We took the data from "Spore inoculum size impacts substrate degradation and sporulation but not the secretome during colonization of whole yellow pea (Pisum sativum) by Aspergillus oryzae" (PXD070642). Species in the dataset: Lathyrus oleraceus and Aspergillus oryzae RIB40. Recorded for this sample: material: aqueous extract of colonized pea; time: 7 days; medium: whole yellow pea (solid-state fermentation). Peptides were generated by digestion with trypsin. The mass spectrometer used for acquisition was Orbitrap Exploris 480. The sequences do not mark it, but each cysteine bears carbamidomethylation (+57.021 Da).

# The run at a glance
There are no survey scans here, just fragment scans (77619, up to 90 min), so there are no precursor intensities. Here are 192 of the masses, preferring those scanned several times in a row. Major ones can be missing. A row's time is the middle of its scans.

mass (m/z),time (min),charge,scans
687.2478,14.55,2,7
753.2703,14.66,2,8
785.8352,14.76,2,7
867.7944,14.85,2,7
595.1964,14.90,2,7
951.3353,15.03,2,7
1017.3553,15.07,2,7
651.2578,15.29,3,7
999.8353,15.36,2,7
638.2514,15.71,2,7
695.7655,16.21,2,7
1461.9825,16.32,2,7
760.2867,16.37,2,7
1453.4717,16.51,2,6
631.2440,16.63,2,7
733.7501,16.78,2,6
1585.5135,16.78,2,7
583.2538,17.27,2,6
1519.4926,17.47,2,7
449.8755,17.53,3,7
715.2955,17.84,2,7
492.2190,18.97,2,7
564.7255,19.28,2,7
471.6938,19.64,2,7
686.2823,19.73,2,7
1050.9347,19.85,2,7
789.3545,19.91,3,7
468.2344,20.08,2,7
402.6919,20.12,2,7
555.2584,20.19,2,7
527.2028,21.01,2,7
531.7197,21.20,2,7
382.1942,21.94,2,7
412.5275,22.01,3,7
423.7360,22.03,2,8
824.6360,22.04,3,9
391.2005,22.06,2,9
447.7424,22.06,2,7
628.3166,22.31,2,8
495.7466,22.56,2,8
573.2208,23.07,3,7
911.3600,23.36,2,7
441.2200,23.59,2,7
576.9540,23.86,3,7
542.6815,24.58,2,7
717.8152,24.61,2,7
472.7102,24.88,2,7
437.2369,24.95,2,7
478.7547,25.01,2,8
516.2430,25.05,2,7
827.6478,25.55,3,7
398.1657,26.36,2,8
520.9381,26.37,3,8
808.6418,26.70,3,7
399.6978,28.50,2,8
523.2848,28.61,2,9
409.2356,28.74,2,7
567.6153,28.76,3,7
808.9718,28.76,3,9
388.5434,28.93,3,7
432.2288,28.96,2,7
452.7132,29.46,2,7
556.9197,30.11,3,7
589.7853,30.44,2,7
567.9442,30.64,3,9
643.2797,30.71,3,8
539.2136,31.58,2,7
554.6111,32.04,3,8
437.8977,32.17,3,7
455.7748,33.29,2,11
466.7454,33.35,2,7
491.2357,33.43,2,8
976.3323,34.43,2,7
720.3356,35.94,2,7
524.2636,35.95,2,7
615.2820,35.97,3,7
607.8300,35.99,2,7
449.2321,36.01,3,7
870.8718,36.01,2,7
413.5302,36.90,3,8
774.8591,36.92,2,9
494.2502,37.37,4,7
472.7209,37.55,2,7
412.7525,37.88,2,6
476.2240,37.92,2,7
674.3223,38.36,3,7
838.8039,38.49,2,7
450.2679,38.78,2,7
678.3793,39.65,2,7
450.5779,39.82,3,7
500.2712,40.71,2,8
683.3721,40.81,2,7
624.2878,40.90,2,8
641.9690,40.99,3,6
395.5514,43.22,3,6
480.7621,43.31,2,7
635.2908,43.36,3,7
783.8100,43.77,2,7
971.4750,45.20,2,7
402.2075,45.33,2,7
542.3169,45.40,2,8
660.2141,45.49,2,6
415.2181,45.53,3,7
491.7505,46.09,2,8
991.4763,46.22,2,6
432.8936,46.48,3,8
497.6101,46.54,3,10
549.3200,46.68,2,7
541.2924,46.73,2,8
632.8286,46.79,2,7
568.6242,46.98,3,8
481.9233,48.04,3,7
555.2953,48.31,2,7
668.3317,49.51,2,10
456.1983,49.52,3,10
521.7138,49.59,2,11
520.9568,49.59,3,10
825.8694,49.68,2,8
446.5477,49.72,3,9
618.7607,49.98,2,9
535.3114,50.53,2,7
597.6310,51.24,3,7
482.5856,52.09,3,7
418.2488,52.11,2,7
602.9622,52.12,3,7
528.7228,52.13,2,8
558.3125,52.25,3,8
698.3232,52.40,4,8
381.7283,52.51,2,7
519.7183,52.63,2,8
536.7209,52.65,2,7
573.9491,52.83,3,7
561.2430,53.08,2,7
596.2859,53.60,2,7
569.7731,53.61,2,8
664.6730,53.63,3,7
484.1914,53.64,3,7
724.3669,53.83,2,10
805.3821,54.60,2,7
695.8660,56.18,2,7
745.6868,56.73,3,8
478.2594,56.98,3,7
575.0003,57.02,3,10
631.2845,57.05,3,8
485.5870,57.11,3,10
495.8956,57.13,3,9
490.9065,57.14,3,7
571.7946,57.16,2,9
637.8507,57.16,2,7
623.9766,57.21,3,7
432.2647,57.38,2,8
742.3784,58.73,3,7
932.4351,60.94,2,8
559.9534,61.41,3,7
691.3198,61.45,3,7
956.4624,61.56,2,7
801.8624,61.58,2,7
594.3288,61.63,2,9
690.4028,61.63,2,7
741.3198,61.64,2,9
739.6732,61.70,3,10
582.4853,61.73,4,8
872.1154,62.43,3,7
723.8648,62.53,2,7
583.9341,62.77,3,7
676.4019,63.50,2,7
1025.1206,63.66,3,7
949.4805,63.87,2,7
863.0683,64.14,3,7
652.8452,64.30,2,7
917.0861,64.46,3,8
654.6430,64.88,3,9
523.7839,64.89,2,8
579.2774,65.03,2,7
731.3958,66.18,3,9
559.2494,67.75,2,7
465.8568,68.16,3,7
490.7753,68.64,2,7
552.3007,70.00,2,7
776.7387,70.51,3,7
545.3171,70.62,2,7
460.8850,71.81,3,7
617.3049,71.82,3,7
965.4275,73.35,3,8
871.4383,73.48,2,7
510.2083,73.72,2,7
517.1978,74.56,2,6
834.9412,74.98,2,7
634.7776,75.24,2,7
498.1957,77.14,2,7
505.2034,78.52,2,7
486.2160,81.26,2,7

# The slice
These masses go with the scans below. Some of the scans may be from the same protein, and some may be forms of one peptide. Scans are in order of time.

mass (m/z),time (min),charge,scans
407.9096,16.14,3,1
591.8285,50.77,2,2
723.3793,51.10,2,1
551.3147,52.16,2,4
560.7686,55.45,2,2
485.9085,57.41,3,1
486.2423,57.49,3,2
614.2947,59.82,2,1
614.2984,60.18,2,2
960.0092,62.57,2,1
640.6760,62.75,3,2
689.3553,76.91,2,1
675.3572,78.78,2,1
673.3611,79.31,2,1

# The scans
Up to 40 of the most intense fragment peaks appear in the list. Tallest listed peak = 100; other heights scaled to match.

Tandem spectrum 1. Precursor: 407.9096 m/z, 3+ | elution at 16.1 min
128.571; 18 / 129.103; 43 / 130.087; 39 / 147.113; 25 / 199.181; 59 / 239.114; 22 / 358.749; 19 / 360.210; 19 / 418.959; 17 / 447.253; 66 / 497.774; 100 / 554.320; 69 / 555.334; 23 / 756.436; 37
Top candidate: ILTHGRPAVEK at M+1, probability 0.99
Assignments:
497.774	y9 2+
554.320	y10 2+
447.253	y8 2+
199.181	a2
129.103	y1-H2O
130.087	y1-NH3
756.436	y7
147.113	y1
239.114	int TH

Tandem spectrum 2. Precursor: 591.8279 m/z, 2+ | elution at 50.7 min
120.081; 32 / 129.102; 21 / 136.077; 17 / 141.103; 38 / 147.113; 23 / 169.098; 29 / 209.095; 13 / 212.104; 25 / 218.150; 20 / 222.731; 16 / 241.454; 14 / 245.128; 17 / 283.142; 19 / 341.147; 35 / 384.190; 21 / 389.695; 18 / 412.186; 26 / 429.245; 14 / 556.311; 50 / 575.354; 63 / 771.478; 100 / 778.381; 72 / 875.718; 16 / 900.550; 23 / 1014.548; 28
Top candidate: APNEPVPFIAK, probability 0.99
Assignments:
771.478	y7
575.354	y5
556.311	y10 2+
141.103	a2
341.147	int PNE
120.081	imm. F
169.098	b2
1014.548	y9
412.186	b4
212.104	int PN
147.113	y1
129.102	y1-H2O
384.190	a4
218.150	y2
283.142	b3
245.128	int PF

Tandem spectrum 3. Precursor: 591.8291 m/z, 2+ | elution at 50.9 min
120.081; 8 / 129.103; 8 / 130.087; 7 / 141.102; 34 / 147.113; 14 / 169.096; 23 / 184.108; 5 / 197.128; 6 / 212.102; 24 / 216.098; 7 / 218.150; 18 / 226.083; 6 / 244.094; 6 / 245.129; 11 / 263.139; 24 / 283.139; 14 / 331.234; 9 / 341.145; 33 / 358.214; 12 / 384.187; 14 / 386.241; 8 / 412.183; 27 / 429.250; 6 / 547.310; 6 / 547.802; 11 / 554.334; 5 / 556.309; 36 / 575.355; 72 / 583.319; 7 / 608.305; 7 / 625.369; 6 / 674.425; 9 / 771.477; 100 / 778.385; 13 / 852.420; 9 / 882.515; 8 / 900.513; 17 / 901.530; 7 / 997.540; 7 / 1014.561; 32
The same precursor as scan 2 and at about the same time. Recurring here: that scan's b3, b4, y1, y2, y5, y7, y9 and y10 2+.
Top candidate: APNEPVPFIAK, probability 0.99
Assignments:
771.477	y7
575.355	y5
556.309	y10 2+
141.102	a2
341.145	int PNE
1014.561	y9
412.183	b4
212.102	int PN
169.096	b2
218.150	y2
900.513	y8
283.139	b3
147.113	y1
384.187	a4
358.214	int PFI
547.802	y10-NH3 2+
245.129	int PF
852.420	b8
674.425	y6
331.234	y3
120.081	imm. F
129.103	y1-H2O
882.515	y8-H2O
386.241	y7 2+
608.305	b6
997.540	y9-NH3
216.098	int NE-CO
583.319	precursor-NH3 2+
130.087	y1-NH3
429.250	int PFIA
197.128	int PV
547.310	y10-H2O 2+
625.369	int PVPFIA
226.083	int NE-H2O
244.094	int NE
554.334	int PVPFI
184.108	int PN-CO

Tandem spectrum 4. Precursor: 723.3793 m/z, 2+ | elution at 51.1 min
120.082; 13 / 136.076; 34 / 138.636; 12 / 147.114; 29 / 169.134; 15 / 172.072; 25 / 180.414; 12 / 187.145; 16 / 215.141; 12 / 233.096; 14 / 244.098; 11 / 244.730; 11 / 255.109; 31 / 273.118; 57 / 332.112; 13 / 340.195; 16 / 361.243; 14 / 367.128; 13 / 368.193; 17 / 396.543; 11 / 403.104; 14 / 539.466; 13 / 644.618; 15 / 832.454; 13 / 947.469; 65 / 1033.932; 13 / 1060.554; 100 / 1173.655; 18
Top candidate: GNTILDEDQVTLK, probability 0.99
Assignments:
1060.554	y9
947.469	y8
273.118	b3
255.109	b3-H2O
147.114	y1
172.072	b2
1173.655	y10
368.193	b4-H2O
187.145	int TI-CO
361.243	y3
832.454	y7
215.141	int TI

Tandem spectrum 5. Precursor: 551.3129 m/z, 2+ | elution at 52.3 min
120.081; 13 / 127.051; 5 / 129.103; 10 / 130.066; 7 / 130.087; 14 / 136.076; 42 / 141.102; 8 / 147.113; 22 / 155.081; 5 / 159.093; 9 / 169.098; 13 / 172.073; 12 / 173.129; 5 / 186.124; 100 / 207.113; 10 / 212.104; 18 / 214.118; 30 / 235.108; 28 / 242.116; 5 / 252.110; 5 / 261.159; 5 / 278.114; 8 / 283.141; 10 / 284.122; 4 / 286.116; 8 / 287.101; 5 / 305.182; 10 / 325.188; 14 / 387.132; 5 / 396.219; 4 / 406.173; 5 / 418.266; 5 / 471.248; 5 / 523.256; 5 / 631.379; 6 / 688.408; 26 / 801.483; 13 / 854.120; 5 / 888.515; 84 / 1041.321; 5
Top candidate: NVSLGNVLSAK, probability 0.90
Assignments:
186.124	a2
888.515	y9
214.118	b2
147.113	y1
130.087	y1-NH3
801.483	y8
172.073	int GN
129.103	y1-H2O
305.182	y3
283.141	b3-H2O
631.379	y6
418.266	y4
284.122	b3-NH3

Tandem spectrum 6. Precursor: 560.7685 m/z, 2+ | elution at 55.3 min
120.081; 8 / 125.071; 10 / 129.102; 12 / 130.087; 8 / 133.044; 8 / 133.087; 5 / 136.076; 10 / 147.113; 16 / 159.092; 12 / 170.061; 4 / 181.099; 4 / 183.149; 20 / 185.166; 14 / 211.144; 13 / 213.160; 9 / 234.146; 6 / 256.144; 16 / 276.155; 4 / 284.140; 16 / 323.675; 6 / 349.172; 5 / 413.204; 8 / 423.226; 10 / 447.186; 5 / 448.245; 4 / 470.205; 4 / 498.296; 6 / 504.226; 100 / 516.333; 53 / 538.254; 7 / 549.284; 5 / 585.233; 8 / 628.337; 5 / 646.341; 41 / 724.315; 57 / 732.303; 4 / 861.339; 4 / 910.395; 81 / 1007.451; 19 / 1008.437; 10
Top candidate: LPWGEDFEK, probability 0.99
Assignments:
504.226	y8 2+
910.395	y7
724.315	y6
183.149	a2
1007.451	y8
256.144	int PW-CO
284.140	int PW
147.113	y1
211.144	b2
159.092	imm. W
129.102	y1-H2O
423.226	y3
585.233	int PWGED
120.081	imm. F
130.087	y1-NH3
538.254	y4
447.186	y7-NH3 2+
276.155	y2
732.303	int PWGEDF
470.205	int PWGE

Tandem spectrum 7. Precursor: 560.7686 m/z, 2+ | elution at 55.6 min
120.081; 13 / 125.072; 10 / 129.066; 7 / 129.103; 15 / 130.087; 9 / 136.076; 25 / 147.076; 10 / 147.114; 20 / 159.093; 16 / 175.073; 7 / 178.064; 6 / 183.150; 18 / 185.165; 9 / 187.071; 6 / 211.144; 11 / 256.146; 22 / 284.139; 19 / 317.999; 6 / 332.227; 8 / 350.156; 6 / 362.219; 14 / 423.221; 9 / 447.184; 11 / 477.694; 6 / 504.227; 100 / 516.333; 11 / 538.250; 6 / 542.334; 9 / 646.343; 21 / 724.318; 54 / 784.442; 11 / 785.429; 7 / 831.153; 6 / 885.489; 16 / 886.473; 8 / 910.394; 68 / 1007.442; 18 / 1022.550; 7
The same precursor as scan 6 and at about the same time. Shared peaks include scan 6's b2, y1, y3, y4, y6, y7, y8 and y8 2+.
Top candidate: LPWGEDFEK, probability 0.99
Assignments:
504.227	y8 2+
910.394	y7
724.318	y6
256.146	int PW-CO
147.114	y1
284.139	int PW
1007.442	y8
183.150	a2
159.093	imm. W
129.103	y1-H2O
120.081	imm. F
211.144	b2
447.184	y7-NH3 2+
423.221	y3
130.087	y1-NH3
538.250	y4
187.071	int GE

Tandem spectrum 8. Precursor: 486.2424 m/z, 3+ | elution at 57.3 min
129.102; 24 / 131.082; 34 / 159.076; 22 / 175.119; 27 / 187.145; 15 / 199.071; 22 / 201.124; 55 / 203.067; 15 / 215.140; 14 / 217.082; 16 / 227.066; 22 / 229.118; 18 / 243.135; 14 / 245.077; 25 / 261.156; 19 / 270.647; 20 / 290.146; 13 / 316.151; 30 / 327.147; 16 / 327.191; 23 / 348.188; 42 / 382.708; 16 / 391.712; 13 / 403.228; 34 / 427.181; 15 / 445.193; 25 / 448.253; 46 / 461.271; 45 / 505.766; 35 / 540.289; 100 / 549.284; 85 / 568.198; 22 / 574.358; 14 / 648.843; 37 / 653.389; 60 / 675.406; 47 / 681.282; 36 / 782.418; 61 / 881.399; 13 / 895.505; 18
Top candidate: EDLSDLEIHLDR at M+2, probability 0.99
Assignments:
540.289	y4
549.284	y9 2+
782.418	y6
201.124	int LS
448.253	y7 2+
505.766	y8 2+
403.228	y3
316.151	int DLS
175.119	y1
445.193	b4
245.077	b2
327.191	y5 2+
227.066	b2-H2O
270.647	y4 2+
229.118	int DL
895.505	y7
382.708	y6-H2O 2+
217.082	a2
203.067	int SD
427.181	b4-H2O
215.140	int LE-CO
243.135	int LE
290.146	y2
391.712	y6 2+

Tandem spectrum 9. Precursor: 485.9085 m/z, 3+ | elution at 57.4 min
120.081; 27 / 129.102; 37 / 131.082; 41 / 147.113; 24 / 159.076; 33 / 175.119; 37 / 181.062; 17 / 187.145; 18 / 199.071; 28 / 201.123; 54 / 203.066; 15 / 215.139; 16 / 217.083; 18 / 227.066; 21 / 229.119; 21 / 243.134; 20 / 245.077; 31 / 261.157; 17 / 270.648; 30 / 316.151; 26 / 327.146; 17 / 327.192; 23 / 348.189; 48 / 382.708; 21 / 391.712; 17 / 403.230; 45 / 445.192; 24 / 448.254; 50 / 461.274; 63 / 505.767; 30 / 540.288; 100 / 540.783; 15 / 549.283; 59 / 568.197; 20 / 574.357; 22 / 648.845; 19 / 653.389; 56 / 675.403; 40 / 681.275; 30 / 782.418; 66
Top candidate: EDLSDLEIHLDR at M+1, probability 0.99
Assignments:
540.288	y4
782.418	y6
549.283	y9 2+
201.123	int LS
448.254	y7 2+
403.230	y3
175.119	y1
245.077	b2
505.767	y8 2+
270.648	y4 2+
316.151	int DLS
445.192	b4
327.192	y5 2+
382.708	y6-H2O 2+
227.066	b2-H2O
229.119	int DL
243.134	int LE
217.083	a2
391.712	y6 2+
215.139	int LE-CO
203.066	int SD

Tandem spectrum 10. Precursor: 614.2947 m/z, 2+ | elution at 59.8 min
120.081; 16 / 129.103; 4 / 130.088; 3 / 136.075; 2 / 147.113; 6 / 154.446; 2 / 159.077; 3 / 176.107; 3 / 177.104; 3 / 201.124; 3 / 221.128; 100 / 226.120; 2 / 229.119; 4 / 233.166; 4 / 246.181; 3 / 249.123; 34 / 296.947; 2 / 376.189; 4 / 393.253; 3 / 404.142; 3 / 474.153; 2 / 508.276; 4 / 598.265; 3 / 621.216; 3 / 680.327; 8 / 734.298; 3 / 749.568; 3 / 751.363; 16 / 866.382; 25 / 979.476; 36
Top candidate: TFLDAGDDFVK, probability 0.99
Assignments:
221.128	a2
979.476	y9
249.123	b2
866.382	y8
120.081	imm. F
751.363	y7
680.327	y6
147.113	y1
129.103	y1-H2O
508.276	y4
376.189	y7 2+
229.119	int LD
201.124	int LD-CO
393.253	y3
246.181	y2
130.088	y1-NH3

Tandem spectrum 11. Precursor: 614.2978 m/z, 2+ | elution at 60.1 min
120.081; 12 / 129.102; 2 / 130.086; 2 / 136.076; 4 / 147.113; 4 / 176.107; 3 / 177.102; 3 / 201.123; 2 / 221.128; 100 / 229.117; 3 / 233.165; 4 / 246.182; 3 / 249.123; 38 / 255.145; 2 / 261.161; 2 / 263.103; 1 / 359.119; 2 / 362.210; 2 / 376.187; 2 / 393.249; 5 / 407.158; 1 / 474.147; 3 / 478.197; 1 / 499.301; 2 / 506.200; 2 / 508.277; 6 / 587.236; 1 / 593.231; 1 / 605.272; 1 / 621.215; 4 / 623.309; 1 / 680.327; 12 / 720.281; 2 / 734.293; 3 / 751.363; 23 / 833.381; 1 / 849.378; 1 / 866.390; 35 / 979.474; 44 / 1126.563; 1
Same precursor as scan 10 and at about the same time. The peaks in common include that scan's y2, y3, y4, y6, y7, y7 2+, y8 and y9.
Top candidate: TFLDAGDDFVK, probability 0.99
Assignments:
221.128	a2
979.474	y9
249.123	b2
866.390	y8
751.363	y7
120.081	imm. F
680.327	y6
508.277	y4
393.249	y3
233.165	int FL-CO
147.113	y1
246.182	y2
229.117	int LD
359.119	int DAGD
201.123	int LD-CO
376.187	y7 2+
130.086	y1-NH3
129.102	y1-H2O
261.161	int FL
362.210	b3
623.309	y5
263.103	int DF

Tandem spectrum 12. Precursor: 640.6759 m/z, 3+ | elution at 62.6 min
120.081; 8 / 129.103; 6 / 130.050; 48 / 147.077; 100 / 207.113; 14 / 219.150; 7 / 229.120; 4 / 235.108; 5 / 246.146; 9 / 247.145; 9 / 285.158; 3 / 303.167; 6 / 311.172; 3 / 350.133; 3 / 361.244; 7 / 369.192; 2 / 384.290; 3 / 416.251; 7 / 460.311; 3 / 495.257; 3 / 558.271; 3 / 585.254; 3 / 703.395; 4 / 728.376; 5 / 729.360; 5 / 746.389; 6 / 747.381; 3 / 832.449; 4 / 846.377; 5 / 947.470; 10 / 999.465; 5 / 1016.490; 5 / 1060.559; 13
Top candidate: VFVQGNTILDEDQVTLK at M+1, probability 0.99
Assignments:
1060.559	y9
947.470	y8
247.145	b2
120.081	imm. F
361.244	y3
219.150	a2
129.103	y1-H2O
746.389	b7
728.376	b7-H2O
729.360	b7-NH3
703.395	y6
832.449	y7
460.311	y4
285.158	int VQG

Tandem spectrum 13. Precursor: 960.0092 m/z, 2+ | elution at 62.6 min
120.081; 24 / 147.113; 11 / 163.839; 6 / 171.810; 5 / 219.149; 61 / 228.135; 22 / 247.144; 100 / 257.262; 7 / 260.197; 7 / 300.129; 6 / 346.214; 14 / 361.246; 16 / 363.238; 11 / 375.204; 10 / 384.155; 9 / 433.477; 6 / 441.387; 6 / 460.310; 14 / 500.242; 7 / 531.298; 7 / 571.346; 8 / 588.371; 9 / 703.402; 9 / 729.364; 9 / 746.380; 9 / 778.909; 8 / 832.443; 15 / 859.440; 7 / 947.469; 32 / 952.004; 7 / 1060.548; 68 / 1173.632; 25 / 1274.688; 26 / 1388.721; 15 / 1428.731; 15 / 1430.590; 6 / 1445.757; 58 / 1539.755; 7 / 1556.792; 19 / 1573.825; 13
Compared with scan 4, this peptide measures about 473.26 Da heavier. Shared peaks include scan 4's y1, y3, y7, y8, y9 and y10. Moved by the same mass: that scan's b3 to 746.380 (b7 here).
Top candidate: VFVQGNTILDEDQVTLK, probability 0.99
Assignments:
247.144	b2
1060.548	y9
219.149	a2
1445.757	y13
947.469	y8
1274.688	y11
1173.632	y10
120.081	imm. F
228.135	int VQ
1556.792	y14-NH3
361.246	y3
1428.731	y13-NH3
832.443	y7
1388.721	y12
346.214	b3
460.310	y4
1573.825	y14
147.113	y1
375.204	int FVQ
703.402	y6
746.380	b7
588.371	y5
729.364	b7-NH3
778.909	y14-NH3 2+
571.346	y5-NH3
531.298	b5
260.197	y2
300.129	int QGN

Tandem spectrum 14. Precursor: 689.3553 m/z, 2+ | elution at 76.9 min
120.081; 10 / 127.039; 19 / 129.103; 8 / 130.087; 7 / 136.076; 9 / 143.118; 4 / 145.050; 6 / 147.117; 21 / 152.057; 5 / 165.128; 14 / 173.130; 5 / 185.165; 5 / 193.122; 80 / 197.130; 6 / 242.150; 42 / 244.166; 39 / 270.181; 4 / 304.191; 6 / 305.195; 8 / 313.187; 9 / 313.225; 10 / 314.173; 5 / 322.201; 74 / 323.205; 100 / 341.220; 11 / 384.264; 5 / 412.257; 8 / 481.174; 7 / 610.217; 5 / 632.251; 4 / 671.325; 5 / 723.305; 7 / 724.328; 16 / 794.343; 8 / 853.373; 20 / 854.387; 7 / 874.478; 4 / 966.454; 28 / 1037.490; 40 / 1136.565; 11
Top candidate: AGLVALEFW[Dioxidation]DPK, probability 0.85
Assignments:
323.205	b4-H2O
242.150	b3
1037.490	y8
244.166	y2
966.454	y7
853.373	y6
724.328	y5
341.220	b4
1136.565	y9
120.081	imm. F
313.225	a4
129.103	y1-H2O
412.257	b5
130.087	y1-NH3
481.174	int FW[Dioxidation]D
610.217	int EFW[Dioxidation]D
314.173	int ALE
270.181	int GLV

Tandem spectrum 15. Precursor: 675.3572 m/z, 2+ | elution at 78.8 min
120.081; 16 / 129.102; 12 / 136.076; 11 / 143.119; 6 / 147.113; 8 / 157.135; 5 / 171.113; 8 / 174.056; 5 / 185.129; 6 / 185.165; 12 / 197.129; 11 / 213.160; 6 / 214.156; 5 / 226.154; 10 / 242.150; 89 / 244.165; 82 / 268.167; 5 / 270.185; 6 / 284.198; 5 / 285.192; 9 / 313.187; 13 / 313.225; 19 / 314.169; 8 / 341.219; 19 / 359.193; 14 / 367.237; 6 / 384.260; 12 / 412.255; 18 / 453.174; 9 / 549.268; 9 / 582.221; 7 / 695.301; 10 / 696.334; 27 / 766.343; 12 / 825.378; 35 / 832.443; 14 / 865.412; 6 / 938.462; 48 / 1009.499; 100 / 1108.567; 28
Relative to scan 14, the neutral mass is about 28.00 Da lighter. Shared peaks include scan 14's b3, b4, b5 and y2. Moved by the same mass: scan 14's y5 to 696.334, y6 to 825.378, y7 to 938.462, y8 to 1009.499, y9 to 1108.567.
Top candidate: AGLVALEFW[Trp->Kynurenin]DPK, probability 0.90
Assignments:
1009.499	y8
242.150	b3
244.165	y2
938.462	y7
825.378	y6
1108.567	y9
696.334	y5
313.225	a4
341.219	b4
412.255	b5
120.081	imm. F
359.193	y3
185.165	int LV-CO
129.102	y1-H2O
384.260	a5
226.154	y2-H2O
549.268	y4
453.174	int FW[Trp->Kynurenin]D
314.169	int ALE
171.113	int GL
147.113	y1
582.221	int EFW[Trp->Kynurenin]D
213.160	int LV
143.119	int GL-CO
185.129	int AL
284.198	int LVA
214.156	a3
157.135	int AL-CO

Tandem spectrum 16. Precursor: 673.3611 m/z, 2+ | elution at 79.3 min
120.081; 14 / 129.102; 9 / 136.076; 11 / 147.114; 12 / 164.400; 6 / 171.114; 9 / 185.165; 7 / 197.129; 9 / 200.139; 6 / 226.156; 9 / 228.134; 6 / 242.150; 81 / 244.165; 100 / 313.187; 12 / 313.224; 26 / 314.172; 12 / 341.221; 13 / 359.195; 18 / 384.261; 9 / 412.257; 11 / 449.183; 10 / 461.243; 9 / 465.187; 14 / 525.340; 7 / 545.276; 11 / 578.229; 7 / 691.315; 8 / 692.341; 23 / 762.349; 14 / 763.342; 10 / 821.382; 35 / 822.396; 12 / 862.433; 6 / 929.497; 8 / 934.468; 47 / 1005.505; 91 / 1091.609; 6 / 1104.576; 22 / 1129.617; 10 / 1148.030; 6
Compared with scan 15, the neutral mass is about 3.99 Da lighter. Recurring here: scan 15's b3, b4, b5, y1, y2 and y3. Shifted by that mass: scan 15's y4 to 545.276, y5 to 692.341, y6 to 821.382, y7 to 934.468, y8 to 1005.505.
Top candidate: AGLVALEFWDPK, probability 0.99
Assignments:
244.165	y2
1005.505	y8
242.150	b3
934.468	y7
821.382	y6
313.224	a4
692.341	y5
1104.576	y9
359.195	y3
120.081	imm. F
341.221	b4
147.114	y1
314.172	int ALE
545.276	y4
412.257	b5
449.183	int FWD
226.156	y2-H2O
129.102	y1-H2O
171.114	int GL
384.261	a5
461.243	int ALEF
578.229	int EFWD
525.340	b6

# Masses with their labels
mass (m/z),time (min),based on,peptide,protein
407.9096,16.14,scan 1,ILTHGRPAVEK at M+1,Dipeptidyl peptidase 3 (Q2UG48)
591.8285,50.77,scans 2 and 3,APNEPVPFIAK,Dipeptidyl peptidase 3 (Q2UG48)
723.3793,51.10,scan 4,GNTILDEDQVTLK,Dipeptidyl peptidase 3 (Q2UG48)
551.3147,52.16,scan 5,NVSLGNVLSAK,Dipeptidyl peptidase 3 (Q2UG48)
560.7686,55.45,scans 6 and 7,LPWGEDFEK,Dipeptidyl peptidase 3 (Q2UG48)
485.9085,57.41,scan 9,EDLSDLEIHLDR at M+1,Dipeptidyl peptidase 3 (Q2UG48)
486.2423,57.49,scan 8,EDLSDLEIHLDR at M+2,Dipeptidyl peptidase 3 (Q2UG48)
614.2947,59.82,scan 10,TFLDAGDDFVK,Dipeptidyl peptidase 3 (Q2UG48)
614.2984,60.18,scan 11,TFLDAGDDFVK,Dipeptidyl peptidase 3 (Q2UG48)
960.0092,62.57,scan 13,VFVQGNTILDEDQVTLK,Dipeptidyl peptidase 3 (Q2UG48)
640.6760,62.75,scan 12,VFVQGNTILDEDQVTLK at M+1,Dipeptidyl peptidase 3 (Q2UG48)
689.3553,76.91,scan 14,AGLVALEFW[Dioxidation]DPK,Dipeptidyl peptidase 3 (Q2UG48)
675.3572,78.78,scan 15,AGLVALEFW[Trp->Kynurenin]DPK,Dipeptidyl peptidase 3 (Q2UG48)
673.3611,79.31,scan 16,AGLVALEFWDPK,Dipeptidyl peptidase 3 (Q2UG48)

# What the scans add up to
- Scans 1, 2, 3, 4, 5, 6, 7, 8, 9, 10, 11, 12, 13, 14, 15 and 16: 9 peptides of Dipeptidyl peptidase 3 (AO090023000980, Q2UG48). These scans cover residues 359-367, 408-429, 556-567, 585-595, 601-612, 615-625 and 673-689 of its 707 residues.